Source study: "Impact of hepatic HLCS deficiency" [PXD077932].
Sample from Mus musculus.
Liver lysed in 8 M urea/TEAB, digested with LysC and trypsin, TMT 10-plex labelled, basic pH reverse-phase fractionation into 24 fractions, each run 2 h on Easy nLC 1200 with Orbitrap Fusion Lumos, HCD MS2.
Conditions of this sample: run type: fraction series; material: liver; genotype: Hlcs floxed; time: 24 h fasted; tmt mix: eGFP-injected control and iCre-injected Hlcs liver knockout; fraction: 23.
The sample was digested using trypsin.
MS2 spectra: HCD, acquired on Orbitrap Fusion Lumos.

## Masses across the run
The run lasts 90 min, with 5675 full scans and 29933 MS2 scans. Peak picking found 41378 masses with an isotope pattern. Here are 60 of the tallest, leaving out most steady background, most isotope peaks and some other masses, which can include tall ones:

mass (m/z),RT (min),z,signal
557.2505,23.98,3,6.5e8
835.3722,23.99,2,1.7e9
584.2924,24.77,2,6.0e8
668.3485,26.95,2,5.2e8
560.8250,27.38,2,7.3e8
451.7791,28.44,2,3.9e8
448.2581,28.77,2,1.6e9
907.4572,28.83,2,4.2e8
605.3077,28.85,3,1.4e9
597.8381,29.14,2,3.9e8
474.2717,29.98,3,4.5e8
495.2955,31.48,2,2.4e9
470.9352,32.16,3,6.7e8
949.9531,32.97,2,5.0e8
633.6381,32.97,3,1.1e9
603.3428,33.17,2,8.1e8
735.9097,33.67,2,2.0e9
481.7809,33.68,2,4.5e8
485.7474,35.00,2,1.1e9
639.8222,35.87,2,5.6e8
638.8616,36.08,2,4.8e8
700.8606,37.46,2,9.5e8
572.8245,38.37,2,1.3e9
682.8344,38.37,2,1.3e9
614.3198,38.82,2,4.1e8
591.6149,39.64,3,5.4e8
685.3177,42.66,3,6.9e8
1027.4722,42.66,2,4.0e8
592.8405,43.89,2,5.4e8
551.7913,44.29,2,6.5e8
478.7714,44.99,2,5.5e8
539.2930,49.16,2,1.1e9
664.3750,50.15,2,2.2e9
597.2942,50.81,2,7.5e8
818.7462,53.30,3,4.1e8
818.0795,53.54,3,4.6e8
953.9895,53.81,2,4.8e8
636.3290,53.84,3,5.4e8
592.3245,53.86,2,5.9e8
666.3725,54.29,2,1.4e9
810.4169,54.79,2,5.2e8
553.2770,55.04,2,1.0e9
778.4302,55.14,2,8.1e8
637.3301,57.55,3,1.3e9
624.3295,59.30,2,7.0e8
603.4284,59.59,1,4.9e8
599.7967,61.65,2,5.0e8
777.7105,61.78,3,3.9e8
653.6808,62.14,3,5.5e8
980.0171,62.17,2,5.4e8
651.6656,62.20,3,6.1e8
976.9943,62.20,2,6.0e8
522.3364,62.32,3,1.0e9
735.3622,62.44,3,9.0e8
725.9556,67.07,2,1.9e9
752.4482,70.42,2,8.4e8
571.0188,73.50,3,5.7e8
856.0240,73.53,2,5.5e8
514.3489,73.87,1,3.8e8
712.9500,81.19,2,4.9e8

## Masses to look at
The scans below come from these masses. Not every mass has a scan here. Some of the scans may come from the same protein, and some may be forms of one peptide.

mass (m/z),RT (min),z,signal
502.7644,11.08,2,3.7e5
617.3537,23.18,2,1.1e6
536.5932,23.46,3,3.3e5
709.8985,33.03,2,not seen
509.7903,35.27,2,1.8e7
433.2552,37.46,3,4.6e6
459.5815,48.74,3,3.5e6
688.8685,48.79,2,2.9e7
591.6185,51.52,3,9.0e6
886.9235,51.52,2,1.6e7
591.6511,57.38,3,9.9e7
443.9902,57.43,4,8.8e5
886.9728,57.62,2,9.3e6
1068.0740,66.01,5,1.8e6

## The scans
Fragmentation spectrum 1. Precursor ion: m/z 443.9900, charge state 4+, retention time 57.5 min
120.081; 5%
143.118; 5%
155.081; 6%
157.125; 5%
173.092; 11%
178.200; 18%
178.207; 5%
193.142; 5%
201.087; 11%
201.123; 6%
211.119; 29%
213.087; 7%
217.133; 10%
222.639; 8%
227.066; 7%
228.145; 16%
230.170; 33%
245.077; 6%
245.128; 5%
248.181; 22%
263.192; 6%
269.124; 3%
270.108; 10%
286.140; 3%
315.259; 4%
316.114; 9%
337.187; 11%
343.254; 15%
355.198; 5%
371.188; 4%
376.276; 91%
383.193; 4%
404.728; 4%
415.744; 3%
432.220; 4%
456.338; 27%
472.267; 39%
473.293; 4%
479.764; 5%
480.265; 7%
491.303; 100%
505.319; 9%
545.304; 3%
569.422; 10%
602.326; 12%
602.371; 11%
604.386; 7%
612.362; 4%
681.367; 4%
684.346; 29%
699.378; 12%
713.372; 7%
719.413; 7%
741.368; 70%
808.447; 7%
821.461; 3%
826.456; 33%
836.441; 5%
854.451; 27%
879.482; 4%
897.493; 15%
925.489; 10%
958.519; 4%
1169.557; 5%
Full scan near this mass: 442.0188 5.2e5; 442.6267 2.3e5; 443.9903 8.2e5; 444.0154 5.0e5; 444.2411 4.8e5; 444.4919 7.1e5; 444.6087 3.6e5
Possible sequences:
#1 ARPFPDGLAEDIDK[TMT6plex] (prob. 99%)
What each peak is:
| m/z | ion |
|---|---|
| 491.303 | y(2) |
| 376.276 | y(1) |
| 741.368 | b(7) |
| 472.267 | b(4) |
| 826.456 | a(8) |
| 230.170 | whole tag |
| 211.119 | b(2)-17 |
| 684.346 | b(6) |
| 854.451 | b(8) |
| 228.145 | b(2) |
| 897.493 | a(9) |
| 173.092 | int(AE-28) |
| 201.087 | int(AE) |
| 270.108 | int(PDG) |
| 925.489 | b(9) |
| 217.133 | int(PF-28) |
| 316.114 | int(AED) |
| 713.372 | a(7) |
| 213.087 | int(PD) |
| 604.386 | y(3) |
| 719.413 | y(4) |
| 227.066 | int(ED-18) |
| 245.077 | int(ED) |
| 1169.557 | b(11) |
| 120.081 | F immonium |
| 245.128 | int(PF) |
| 836.441 | b(8)-18 |
| 473.293 | y(2)-18 |
| 371.188 | b(7)^2 |
| 383.193 | int(PDGL) |
| 545.304 | y(8)^2 |
| 286.140 | int(DGL) |

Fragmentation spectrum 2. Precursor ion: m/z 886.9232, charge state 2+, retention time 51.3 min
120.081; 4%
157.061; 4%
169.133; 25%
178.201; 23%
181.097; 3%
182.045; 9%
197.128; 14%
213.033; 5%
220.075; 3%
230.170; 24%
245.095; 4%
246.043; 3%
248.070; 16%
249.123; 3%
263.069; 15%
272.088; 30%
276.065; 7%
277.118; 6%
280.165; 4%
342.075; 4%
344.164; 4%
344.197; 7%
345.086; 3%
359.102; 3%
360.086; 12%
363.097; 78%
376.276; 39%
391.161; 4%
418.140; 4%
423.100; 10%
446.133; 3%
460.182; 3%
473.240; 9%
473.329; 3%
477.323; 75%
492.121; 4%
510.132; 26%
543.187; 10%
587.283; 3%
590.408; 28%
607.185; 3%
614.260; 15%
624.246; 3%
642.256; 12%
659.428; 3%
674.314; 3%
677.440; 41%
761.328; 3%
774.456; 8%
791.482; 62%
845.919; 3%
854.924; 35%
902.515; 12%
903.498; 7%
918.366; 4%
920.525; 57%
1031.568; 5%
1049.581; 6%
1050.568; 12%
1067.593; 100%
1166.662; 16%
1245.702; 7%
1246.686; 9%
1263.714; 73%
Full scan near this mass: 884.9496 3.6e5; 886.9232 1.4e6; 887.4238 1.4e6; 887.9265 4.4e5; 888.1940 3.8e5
Possible sequences:
#1 SC[Carbamidomethyl]DM[Oxidation]PVFENSITK[TMT6plex] (prob. 99%)
What each peak is:
| m/z | ion |
|---|---|
| 1067.593 | y(7) |
| 363.097 | b(3) |
| 477.323 | y(2) |
| 1263.714 | y(9) |
| 791.482 | y(5) |
| 920.525 | y(6) |
| 677.440 | y(4) |
| 376.276 | y(1) |
| 854.924 | p-64^2 |
| 590.408 | y(3) |
| 510.132 | b(4) |
| 169.133 | int(PV-28) |
| 230.170 | whole tag |
| 248.070 | b(2) |
| 1166.662 | y(8) |
| 263.069 | int(DM[Oxidation]) |
| 197.128 | int(PV) |
| 902.515 | y(6)-18 |
| 642.256 | b(6)-64 |
| 1050.568 | y(7)-17 |
| 423.100 | int(C[Carbamidomethyl]DM[Oxidation]) |
| 543.187 | b(5)-64 |
| 1246.686 | y(9)-17 |
| 473.240 | int(PVFE) |
| 774.456 | y(5)-17 |
| 276.065 | int(C[Carbamidomethyl]D) |
| 344.197 | int(PVF) |
| 1245.702 | y(9)-18 |
| 903.498 | y(6)-17 |
| 277.118 | int(FE) |
| 1049.581 | y(7)-18 |
| 120.081 | F immonium |
| 245.095 | int(M[Oxidation]P) |
| 492.121 | b(4)-18 |
| 391.161 | int(FEN) |
| 344.164 | int(M[Oxidation]PV) |
| 918.366 | b(8)-64 |
| 607.185 | b(5) |
| 220.075 | a(2) |
| 345.086 | b(3)-18 |
| 674.314 | int(PVFENS) |
| 249.123 | int(FE-28) |
| 659.428 | y(4)-18 |
| 446.133 | b(4)-64 |
| 587.283 | int(PVFEN) |

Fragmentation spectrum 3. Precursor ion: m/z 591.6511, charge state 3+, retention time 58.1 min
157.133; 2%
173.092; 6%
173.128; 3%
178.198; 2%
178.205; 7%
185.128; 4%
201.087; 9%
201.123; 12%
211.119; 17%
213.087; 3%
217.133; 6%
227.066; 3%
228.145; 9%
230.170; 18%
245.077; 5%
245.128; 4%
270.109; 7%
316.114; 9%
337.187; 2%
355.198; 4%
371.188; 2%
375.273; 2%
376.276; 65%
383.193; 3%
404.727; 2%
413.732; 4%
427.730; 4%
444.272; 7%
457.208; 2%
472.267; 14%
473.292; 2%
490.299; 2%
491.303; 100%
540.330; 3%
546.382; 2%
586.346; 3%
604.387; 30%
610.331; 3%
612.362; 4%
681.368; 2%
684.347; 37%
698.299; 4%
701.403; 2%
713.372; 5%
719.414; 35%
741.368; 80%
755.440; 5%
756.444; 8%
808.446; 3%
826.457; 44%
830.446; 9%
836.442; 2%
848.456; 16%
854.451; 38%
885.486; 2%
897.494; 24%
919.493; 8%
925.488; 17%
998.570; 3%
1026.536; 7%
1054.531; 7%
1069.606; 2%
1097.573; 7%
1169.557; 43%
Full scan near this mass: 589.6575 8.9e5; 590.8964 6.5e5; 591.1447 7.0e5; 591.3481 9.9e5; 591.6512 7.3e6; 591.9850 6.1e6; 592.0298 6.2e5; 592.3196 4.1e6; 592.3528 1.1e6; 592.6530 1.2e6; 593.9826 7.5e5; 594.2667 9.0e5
The same neutral mass as scan 1, in a different charge state. Recurring here: that scan's b(7)^2, b(8), b(9), b(11), y(1), y(2), y(3) and y(4).
Possible sequences:
#1 ARPFPDGLAEDIDK[TMT6plex] (prob. 99%)
What each peak is:
| m/z | ion |
|---|---|
| 491.303 | y(2) |
| 741.368 | b(7) |
| 376.276 | y(1) |
| 826.457 | a(8) |
| 1169.557 | b(11) |
| 854.451 | b(8) |
| 684.347 | b(6) |
| 719.414 | y(4) |
| 604.387 | y(3) |
| 897.494 | a(9) |
| 230.170 | whole tag |
| 925.488 | b(9) |
| 211.119 | b(2)-17 |
| 848.456 | y(5) |
| 472.267 | b(4) |
| 316.114 | int(AED) |
| 830.446 | y(5)-18 |
| 228.145 | b(2) |
| 201.087 | int(AE) |
| 919.493 | y(6) |
| 1054.531 | b(10) |
| 1026.536 | a(10) |
| 270.109 | int(PDG) |
| 444.272 | a(4) |
| 217.133 | int(PF-28) |
| 173.092 | int(AE-28) |
| 713.372 | a(7) |
| 245.077 | int(ED) |
| 185.128 | int(LA) |
| 245.128 | int(PF) |
| 427.730 | b(8)^2 |
| 227.066 | int(ED-18) |
| 383.193 | int(PDGL) |
| 213.087 | int(PD) |
| 457.208 | int(PFPD) |
| 371.188 | b(7)^2 |
| 473.292 | y(2)-18 |
| 701.403 | y(4)-18 |
| 157.133 | int(LA-28) |
| 836.442 | b(8)-18 |

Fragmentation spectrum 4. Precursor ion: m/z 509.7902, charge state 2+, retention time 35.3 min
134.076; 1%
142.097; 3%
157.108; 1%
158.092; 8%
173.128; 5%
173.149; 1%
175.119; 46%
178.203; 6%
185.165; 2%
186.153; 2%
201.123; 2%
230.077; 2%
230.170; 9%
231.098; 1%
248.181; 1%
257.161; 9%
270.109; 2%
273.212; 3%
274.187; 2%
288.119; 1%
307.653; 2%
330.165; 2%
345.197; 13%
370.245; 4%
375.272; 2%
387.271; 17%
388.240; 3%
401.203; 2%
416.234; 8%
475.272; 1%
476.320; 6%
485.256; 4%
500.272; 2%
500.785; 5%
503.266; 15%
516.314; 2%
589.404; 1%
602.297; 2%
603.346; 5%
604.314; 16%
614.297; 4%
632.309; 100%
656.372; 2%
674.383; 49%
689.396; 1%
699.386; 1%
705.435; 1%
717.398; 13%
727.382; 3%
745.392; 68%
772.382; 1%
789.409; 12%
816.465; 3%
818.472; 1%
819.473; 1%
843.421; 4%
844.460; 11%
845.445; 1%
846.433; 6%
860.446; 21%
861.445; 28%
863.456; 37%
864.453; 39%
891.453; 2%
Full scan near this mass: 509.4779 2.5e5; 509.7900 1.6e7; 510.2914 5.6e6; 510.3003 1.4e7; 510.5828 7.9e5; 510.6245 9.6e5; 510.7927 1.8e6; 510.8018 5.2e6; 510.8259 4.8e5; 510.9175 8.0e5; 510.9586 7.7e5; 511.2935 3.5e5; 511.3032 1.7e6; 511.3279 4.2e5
Possible sequences:
#1 [TMT6plex]-DASELVR (prob. 99%)
What each peak is:
| m/z | ion |
|---|---|
| 632.309 | b(4) |
| 745.392 | b(5) |
| 674.383 | y(6) |
| 175.119 | y(1) |
| 387.271 | y(3) |
| 604.314 | a(4) |
| 503.266 | b(3) |
| 717.398 | a(5) |
| 345.197 | b(1) |
| 844.460 | b(6) |
| 230.170 | whole tag |
| 257.161 | y(2)-17 |
| 158.092 | y(1)-17 |
| 416.234 | b(2) |
| 500.785 | p-18^2 |
| 603.346 | y(5) |
| 614.297 | b(4)-18 |
| 370.245 | y(3)-17 |
| 485.256 | b(3)-18 |
| 727.382 | b(5)-18 |
| 816.465 | a(6) |
| 388.240 | a(2) |
| 330.165 | int(SEL) |
| 401.203 | int(ASEL) |
| 516.314 | y(4) |
| 274.187 | y(2) |
| 656.372 | y(6)-18 |
| 270.109 | int(ASE-18) |
| 475.272 | a(3) |
| 288.119 | int(ASE) |
| 157.108 | y(1)-18 |

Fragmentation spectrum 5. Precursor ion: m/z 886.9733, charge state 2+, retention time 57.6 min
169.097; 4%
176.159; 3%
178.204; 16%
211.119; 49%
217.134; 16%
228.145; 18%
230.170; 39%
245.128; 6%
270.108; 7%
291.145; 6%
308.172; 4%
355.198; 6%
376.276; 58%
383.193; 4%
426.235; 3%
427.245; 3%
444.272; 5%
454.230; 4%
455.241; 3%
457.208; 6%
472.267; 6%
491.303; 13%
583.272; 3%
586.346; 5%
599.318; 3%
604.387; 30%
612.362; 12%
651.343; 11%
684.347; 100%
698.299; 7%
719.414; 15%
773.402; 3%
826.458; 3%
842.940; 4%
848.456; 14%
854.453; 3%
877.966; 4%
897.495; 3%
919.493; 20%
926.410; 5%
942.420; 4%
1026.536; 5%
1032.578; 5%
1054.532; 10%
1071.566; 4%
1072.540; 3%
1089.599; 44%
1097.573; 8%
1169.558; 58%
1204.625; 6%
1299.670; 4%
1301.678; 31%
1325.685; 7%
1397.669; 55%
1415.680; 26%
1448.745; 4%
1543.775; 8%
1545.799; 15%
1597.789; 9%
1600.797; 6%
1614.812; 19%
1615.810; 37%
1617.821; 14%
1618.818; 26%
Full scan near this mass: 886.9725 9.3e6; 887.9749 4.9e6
The same neutral mass as scan 3, in a different charge state and at about the same time. The peaks in common include that scan's b(10), b(11), y(1), y(2), y(3), y(4), y(5) and y(6).
Possible sequences:
#1 ARPFPDGLAEDIDK[TMT6plex] (prob. 99%)
What each peak is:
| m/z | ion |
|---|---|
| 684.347 | b(6) |
| 1169.558 | b(11) |
| 376.276 | y(1) |
| 1397.669 | b(13) |
| 211.119 | b(2)-17 |
| 1089.599 | y(8) |
| 230.170 | whole tag |
| 1301.678 | y(10) |
| 604.387 | y(3) |
| 919.493 | y(6) |
| 228.145 | b(2) |
| 217.134 | int(PF-28) |
| 1545.799 | y(12) |
| 719.414 | y(4) |
| 848.456 | y(5) |
| 491.303 | y(2) |
| 651.343 | y(10)^2 |
| 1054.532 | b(10) |
| 270.108 | int(PDG) |
| 472.267 | b(4) |
| 245.128 | int(PF) |
| 1204.625 | y(9) |
| 457.208 | int(PFPD) |
| 444.272 | a(4) |
| 1026.536 | a(10) |
| 1032.578 | y(7) |
| 877.966 | p-18^2 |
| 383.193 | int(PDGL) |
| 308.172 | b(3)-17 |
| 842.940 | y(13)-17^2 |
| 454.230 | int(PDGLA) |
| 1448.745 | y(11) |
| 826.458 | a(8) |
| 773.402 | y(12)^2 |
| 854.453 | b(8) |
| 583.272 | int(PDGLAE) |
| 455.241 | b(4)-17 |

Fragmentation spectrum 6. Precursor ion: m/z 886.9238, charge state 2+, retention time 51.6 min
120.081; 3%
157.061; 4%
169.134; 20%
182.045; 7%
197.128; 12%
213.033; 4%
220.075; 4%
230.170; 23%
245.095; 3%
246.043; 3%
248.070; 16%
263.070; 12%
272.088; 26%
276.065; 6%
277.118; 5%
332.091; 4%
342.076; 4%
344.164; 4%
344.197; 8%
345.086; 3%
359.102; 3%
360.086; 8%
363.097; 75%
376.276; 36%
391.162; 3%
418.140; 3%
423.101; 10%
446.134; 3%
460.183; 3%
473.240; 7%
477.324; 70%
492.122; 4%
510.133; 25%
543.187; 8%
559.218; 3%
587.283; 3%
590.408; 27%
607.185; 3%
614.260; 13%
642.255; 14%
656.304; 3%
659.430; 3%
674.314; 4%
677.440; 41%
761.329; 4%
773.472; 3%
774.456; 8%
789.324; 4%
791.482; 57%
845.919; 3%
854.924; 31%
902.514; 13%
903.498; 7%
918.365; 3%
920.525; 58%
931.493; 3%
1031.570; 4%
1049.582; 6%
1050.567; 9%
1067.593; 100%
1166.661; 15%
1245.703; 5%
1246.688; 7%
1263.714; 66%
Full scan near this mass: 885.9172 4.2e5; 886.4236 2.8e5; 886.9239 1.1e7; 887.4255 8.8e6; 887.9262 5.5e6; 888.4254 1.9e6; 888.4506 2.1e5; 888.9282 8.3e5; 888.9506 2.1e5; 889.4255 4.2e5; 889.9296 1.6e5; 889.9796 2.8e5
Same precursor as scan 2 and at about the same time. Recurring here: that scan's y(2), y(3), y(4), y(5), y(6), y(7), y(8) and y(9).
Possible sequences:
#1 SC[Carbamidomethyl]DM[Oxidation]PVFENSITK[TMT6plex] (prob. 99%)
What each peak is:
| m/z | ion |
|---|---|
| 1067.593 | y(7) |
| 363.097 | b(3) |
| 477.324 | y(2) |
| 1263.714 | y(9) |
| 920.525 | y(6) |
| 791.482 | y(5) |
| 677.440 | y(4) |
| 376.276 | y(1) |
| 854.924 | p-64^2 |
| 590.408 | y(3) |
| 510.133 | b(4) |
| 230.170 | whole tag |
| 169.134 | int(PV-28) |
| 248.070 | b(2) |
| 1166.661 | y(8) |
| 642.255 | b(6)-64 |
| 902.514 | y(6)-18 |
| 197.128 | int(PV) |
| 263.070 | int(DM[Oxidation]) |
| 423.101 | int(C[Carbamidomethyl]DM[Oxidation]) |
| 1050.567 | y(7)-17 |
| 344.197 | int(PVF) |
| 774.456 | y(5)-17 |
| 543.187 | b(5)-64 |
| 473.240 | int(PVFE) |
| 1246.688 | y(9)-17 |
| 903.498 | y(6)-17 |
| 1049.582 | y(7)-18 |
| 276.065 | int(C[Carbamidomethyl]D) |
| 1245.703 | y(9)-18 |
| 277.118 | int(FE) |
| 674.314 | int(PVFENS) |
| 789.324 | b(7)-64 |
| 344.164 | int(M[Oxidation]PV) |
| 220.075 | a(2) |
| 492.122 | b(4)-18 |
| 120.081 | F immonium |
| 587.283 | int(PVFEN) |
| 659.430 | y(4)-18 |
| 345.086 | b(3)-18 |
| 245.095 | int(M[Oxidation]P) |
| 446.134 | b(4)-64 |
| 773.472 | y(5)-18 |
| 918.365 | b(8)-64 |
| 391.162 | int(FEN) |
| 607.185 | b(5) |

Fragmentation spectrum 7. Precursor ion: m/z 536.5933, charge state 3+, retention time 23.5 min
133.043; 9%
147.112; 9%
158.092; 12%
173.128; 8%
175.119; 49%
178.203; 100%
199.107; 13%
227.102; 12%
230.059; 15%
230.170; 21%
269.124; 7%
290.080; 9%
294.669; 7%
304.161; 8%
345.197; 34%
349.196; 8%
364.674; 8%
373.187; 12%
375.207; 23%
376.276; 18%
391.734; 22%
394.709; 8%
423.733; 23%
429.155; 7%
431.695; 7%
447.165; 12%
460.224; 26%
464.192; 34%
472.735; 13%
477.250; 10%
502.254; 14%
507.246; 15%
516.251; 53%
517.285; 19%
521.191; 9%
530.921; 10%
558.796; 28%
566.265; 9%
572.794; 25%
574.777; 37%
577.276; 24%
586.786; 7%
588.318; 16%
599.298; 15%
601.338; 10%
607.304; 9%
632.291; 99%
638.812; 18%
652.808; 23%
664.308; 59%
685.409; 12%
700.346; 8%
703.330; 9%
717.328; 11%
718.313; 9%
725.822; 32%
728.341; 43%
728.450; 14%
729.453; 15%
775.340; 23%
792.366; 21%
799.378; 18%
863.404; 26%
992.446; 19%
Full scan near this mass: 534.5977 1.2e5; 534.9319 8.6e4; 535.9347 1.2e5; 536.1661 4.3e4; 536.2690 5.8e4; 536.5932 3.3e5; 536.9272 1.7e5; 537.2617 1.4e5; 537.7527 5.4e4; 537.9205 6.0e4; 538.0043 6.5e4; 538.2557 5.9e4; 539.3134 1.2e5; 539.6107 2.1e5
Possible sequences:
#1 [TMT6plex]-DDREAQSIC[Carbamidomethyl]ER (prob. 99%)
What each peak is:
| m/z | ion |
|---|---|
| 632.291 | y(10)^2 |
| 664.308 | y(5) |
| 516.251 | b(7)^2 |
| 175.119 | y(1) |
| 728.341 | b(4)-17 |
| 574.777 | y(9)^2 |
| 345.197 | b(1) |
| 464.192 | y(3) |
| 863.404 | y(7) |
| 460.224 | b(2) |
| 572.794 | b(8)^2 |
| 577.276 | y(4) |
| 775.340 | y(6)-17 |
| 652.808 | b(9)^2 |
| 230.170 | whole tag |
| 792.366 | y(6) |
| 992.446 | y(8) |
| 799.378 | b(5)-17 |
| 599.298 | b(3)-17 |
| 507.246 | b(7)-18^2 |
| 472.735 | b(6)^2 |
| 447.165 | y(3)-17 |
| 373.187 | b(4)^2 |
| 158.092 | y(1)-17 |
| 717.328 | b(10)^2 |
| 530.921 | p-17^3 |
| 566.265 | y(9)-17^2 |
| 133.043 | C(cam) immonium |
| 290.080 | int(C[Carbamidomethyl]E) |
| 364.674 | b(4)-17^2 |
| 304.161 | y(2) |

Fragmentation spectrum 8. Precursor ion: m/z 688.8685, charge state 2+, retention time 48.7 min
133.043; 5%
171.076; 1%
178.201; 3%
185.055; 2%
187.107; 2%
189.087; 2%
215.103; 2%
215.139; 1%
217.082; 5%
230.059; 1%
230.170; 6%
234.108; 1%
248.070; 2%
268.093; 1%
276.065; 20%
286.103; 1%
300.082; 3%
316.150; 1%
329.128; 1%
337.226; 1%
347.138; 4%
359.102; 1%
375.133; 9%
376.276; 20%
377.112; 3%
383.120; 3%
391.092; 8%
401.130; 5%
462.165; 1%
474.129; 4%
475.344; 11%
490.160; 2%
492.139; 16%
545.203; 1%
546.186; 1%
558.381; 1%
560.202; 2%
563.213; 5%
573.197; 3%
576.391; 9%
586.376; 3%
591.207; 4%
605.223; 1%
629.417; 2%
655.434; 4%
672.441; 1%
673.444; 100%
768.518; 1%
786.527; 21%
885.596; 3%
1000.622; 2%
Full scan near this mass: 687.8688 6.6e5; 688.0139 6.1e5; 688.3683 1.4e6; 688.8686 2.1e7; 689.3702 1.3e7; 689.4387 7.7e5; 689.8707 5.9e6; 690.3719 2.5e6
Possible sequences:
#1 TDC[Carbamidomethyl]DVLPTVK[TMT6plex] (prob. 99%)
What each peak is:
| m/z | ion |
|---|---|
| 673.444 | y(4) |
| 786.527 | y(5) |
| 376.276 | y(1) |
| 276.065 | int(DC[Carbamidomethyl]) |
| 492.139 | b(4) |
| 475.344 | y(2) |
| 576.391 | y(3) |
| 375.133 | int(C[Carbamidomethyl]DV) |
| 391.092 | int(DC[Carbamidomethyl]D) |
| 230.170 | whole tag |
| 217.082 | b(2) |
| 133.043 | C(cam) immonium |
| 563.213 | a(5) |
| 474.129 | b(4)-18 |
| 591.207 | b(5) |
| 655.434 | y(4)-18 |
| 377.112 | b(3) |
| 885.596 | y(6) |
| 573.197 | b(5)-18 |
| 490.160 | int(DC[Carbamidomethyl]DV) |
| 189.087 | a(2) |
| 1000.622 | y(7) |
| 248.070 | int(DC[Carbamidomethyl]-28) |
| 215.103 | int(DV) |
| 187.107 | int(DV-28) |
| 558.381 | y(3)-18 |
| 359.102 | b(3)-18 |
| 768.518 | y(5)-18 |

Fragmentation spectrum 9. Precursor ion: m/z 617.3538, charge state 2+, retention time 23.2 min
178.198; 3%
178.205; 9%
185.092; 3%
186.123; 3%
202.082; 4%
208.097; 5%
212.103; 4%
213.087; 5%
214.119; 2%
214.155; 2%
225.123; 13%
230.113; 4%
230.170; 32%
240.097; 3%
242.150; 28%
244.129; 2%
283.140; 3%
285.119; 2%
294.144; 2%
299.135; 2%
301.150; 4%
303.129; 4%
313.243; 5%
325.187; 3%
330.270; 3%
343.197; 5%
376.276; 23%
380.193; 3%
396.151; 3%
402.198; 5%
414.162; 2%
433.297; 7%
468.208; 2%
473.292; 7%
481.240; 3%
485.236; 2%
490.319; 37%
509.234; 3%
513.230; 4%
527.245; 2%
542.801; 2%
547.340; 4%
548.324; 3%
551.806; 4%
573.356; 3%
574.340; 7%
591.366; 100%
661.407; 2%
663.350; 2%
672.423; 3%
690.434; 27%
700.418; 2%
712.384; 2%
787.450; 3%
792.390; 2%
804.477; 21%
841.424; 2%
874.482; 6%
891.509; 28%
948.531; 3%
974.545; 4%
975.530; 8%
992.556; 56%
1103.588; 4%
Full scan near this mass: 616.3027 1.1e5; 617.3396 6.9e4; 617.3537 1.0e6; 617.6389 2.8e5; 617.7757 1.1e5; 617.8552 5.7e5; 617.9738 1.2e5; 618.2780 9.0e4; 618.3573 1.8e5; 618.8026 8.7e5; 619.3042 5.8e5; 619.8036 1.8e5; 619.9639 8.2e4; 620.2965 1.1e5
Possible sequences:
#1 IQTSNVTNK[TMT6plex] (prob. 99%)
What each peak is:
| m/z | ion |
|---|---|
| 591.366 | y(3) |
| 992.556 | y(7) |
| 490.319 | y(2) |
| 230.170 | whole tag |
| 891.509 | y(6) |
| 242.150 | b(2) |
| 690.434 | y(4) |
| 376.276 | y(1) |
| 804.477 | y(5) |
| 225.123 | b(2)-17 |
| 975.530 | y(7)-17 |
| 574.340 | y(3)-17 |
| 473.292 | y(2)-17 |
| 874.482 | y(6)-17 |
| 343.197 | b(3) |
| 402.198 | int(TSNV) |
| 202.082 | int(SN) |
| 212.103 | int(QT-18) |
| 1103.588 | y(8)-17 |
| 230.113 | int(QT) |
| 303.129 | int(TSN) |
| 551.806 | y(8)-18^2 |
| 974.545 | y(7)-18 |
| 301.150 | int(SNV) |
| 186.123 | int(NV-28) |
| 787.450 | y(5)-17 |
| 573.356 | y(3)-18 |
| 325.187 | b(3)-18 |
| 283.140 | int(SNV-18) |
| 672.423 | y(4)-18 |
| 285.119 | int(TSN-18) |
| 527.245 | b(5)-17 |
| 214.119 | int(NV) |
| 214.155 | a(2) |

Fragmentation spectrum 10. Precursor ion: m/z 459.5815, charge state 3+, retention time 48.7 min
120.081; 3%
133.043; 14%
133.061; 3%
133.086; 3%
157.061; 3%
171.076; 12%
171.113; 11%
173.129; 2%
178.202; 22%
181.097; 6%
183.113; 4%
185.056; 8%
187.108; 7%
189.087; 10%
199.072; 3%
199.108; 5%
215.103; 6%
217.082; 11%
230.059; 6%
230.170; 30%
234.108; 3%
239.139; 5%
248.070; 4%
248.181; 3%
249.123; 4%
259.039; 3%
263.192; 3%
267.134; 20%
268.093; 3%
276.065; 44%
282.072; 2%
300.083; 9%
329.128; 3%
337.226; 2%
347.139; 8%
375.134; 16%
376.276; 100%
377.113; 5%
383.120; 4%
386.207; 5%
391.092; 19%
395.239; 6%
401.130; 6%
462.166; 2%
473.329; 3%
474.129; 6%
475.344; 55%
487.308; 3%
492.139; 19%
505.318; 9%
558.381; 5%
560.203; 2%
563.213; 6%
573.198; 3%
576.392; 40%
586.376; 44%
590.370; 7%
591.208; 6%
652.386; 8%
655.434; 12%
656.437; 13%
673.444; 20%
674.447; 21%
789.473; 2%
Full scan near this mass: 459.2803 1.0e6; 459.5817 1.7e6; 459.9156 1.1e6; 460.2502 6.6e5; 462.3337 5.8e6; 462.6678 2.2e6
Same neutral mass as scan 8, at another charge and at about the same time. Recurring here: that scan's b(2), b(3), b(4), b(5), y(1), y(2), y(3) and y(4).
Possible sequences:
#1 TDC[Carbamidomethyl]DVLPTVK[TMT6plex] (prob. 99%)
What each peak is:
| m/z | ion |
|---|---|
| 376.276 | y(1) |
| 475.344 | y(2) |
| 276.065 | int(DC[Carbamidomethyl]) |
| 576.392 | y(3) |
| 230.170 | whole tag |
| 673.444 | y(4) |
| 391.092 | int(DC[Carbamidomethyl]D) |
| 492.139 | b(4) |
| 375.134 | int(C[Carbamidomethyl]DV) |
| 133.043 | C(cam) immonium |
| 655.434 | y(4)-18 |
| 217.082 | b(2) |
| 171.113 | int(PT-28) |
| 189.087 | a(2) |
| 187.108 | int(DV-28) |
| 474.129 | b(4)-18 |
| 215.103 | int(DV) |
| 563.213 | a(5) |
| 181.097 | int(PT-18) |
| 591.208 | b(5) |
| 377.113 | b(3) |
| 199.108 | int(PT) |
| 558.381 | y(3)-18 |
| 248.070 | int(DC[Carbamidomethyl]-28) |
| 573.198 | b(5)-18 |
| 199.072 | b(2)-18 |
| 337.226 | y(4)^2 |

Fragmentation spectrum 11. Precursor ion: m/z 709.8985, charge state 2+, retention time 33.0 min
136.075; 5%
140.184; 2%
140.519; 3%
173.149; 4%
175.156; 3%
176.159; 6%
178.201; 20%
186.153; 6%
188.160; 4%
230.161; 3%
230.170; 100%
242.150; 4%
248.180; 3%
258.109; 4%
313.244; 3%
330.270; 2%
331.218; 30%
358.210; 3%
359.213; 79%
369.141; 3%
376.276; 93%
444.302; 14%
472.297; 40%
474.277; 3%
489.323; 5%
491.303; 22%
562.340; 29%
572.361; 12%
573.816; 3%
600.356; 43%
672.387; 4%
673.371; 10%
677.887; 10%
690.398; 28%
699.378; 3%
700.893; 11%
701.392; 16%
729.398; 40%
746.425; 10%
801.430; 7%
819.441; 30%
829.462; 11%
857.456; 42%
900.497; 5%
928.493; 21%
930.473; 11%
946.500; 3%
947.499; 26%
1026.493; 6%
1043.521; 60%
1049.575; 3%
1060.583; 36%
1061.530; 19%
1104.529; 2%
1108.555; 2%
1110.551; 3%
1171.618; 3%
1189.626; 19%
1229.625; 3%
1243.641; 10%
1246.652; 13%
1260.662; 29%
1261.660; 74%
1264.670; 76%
Possible sequences:
#1 [TMT6plex]-ELQEQADK[TMT6plex] (prob. 99%)
What each peak is:
| m/z | ion |
|---|---|
| 230.170 | whole tag |
| 376.276 | y(1) |
| 359.213 | b(1) |
| 1043.521 | b(7) |
| 600.356 | b(3) |
| 857.456 | b(5) |
| 729.398 | b(4) |
| 472.297 | b(2) |
| 1060.583 | y(7) |
| 819.441 | y(5) |
| 331.218 | a(1) |
| 562.340 | y(3) |
| 690.398 | y(4) |
| 947.499 | y(6) |
| 491.303 | y(2) |
| 928.493 | b(6) |
| 701.392 | p-18^2 isotope |
| 444.302 | a(2) |
| 572.361 | a(3) |
| 700.893 | p-18^2 |
| 930.473 | y(6)-17 |
| 829.462 | a(5) |
| 673.371 | y(4)-17 |
| 801.430 | y(5)-18 |
| 1026.493 | b(7)-17 |
| 900.497 | a(6) |
| 242.150 | int(LQ) |
| 258.109 | int(QE) |
| 672.387 | y(4)-18 |
| 474.277 | y(2)-17 |

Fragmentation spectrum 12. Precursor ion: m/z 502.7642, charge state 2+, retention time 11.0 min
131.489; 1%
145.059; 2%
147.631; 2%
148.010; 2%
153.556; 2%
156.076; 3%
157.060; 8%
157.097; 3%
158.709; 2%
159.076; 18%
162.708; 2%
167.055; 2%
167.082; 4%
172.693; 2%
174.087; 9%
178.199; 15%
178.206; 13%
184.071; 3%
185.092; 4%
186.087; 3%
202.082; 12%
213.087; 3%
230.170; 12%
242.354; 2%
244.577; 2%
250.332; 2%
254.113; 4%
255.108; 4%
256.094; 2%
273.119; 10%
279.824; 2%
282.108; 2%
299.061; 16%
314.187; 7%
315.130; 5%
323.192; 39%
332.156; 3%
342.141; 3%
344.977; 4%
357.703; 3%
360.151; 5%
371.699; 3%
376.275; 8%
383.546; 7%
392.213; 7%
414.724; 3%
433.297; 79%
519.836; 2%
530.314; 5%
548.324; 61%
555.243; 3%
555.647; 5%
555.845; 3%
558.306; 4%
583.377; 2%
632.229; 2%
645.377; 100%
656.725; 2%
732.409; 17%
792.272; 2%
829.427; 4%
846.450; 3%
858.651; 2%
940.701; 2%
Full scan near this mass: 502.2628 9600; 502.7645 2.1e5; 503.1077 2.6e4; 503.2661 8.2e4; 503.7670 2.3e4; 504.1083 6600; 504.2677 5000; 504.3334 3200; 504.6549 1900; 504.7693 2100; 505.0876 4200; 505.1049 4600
Possible sequences:
#1 SANSPDGK[TMT6plex] (prob. 99%)
What each peak is:
| m/z | ion |
|---|---|
| 645.377 | y(4) |
| 433.297 | y(2) |
| 548.324 | y(3) |
| 323.192 | y(4)^2 |
| 159.076 | b(2) |
| 732.409 | y(5) |
| 202.082 | int(NS) |
| 230.170 | whole tag |
| 273.119 | b(3) |
| 174.087 | int(NS-28) |
| 376.275 | y(1) |
| 314.187 | y(4)-18^2 |
| 530.314 | y(3)-18 |
| 360.151 | b(4) |
| 829.427 | y(6)-17 |
| 255.108 | b(3)-18 |
| 185.092 | int(SP) |
| 167.082 | int(SP-18) |
| 342.141 | b(4)-18 |
| 414.724 | y(6)-18^2 |
| 846.450 | y(6) |
| 157.097 | int(SP-28) |
| 213.087 | int(PD) |
| 184.071 | int(NS-18) |
| 186.087 | int(AN) |
| 332.156 | a(4) |
| 357.703 | y(5)-18^2 |
| 256.094 | b(3)-17 |

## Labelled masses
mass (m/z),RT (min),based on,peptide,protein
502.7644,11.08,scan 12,SANSPDGK[TMT6plex],Eef2
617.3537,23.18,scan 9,IQTSNVTNK[TMT6plex],Raly
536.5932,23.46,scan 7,[TMT6plex]-DDREAQSIC[Carbamidomethyl]ER,Ap1b1 (or a close relative)
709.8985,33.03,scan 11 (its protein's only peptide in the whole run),[TMT6plex]-ELQEQADK[TMT6plex],Vcpip1 (rests on one peptide)
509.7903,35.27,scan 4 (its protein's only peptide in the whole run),[TMT6plex]-DASELVR,Rtn4ip1 (rests on one peptide)
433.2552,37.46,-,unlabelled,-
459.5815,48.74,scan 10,TDC[Carbamidomethyl]DVLPTVK[TMT6plex],Cfh
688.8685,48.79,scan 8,TDC[Carbamidomethyl]DVLPTVK[TMT6plex],Cfh
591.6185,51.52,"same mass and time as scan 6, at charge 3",SC[Carbamidomethyl]DM[Oxidation]PVFENSITK[TMT6plex],Cfh
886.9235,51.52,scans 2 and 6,SC[Carbamidomethyl]DM[Oxidation]PVFENSITK[TMT6plex],Cfh
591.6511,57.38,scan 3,ARPFPDGLAEDIDK[TMT6plex],Eef2
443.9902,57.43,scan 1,ARPFPDGLAEDIDK[TMT6plex],Eef2
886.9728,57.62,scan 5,ARPFPDGLAEDIDK[TMT6plex],Eef2
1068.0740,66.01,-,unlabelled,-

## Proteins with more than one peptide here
- Scans 1, 3, 5 and 12: 2 peptides of Elongation factor 2 (Eef2, P58252). These scans cover residues 276-283 and 606-619 of its 858 residues.
- Scans 2, 6, 8 and 10: 2 peptides of Complement factor H (Cfh, P06909). These scans cover residues 508-520 and 992-1001 of its 1234 residues.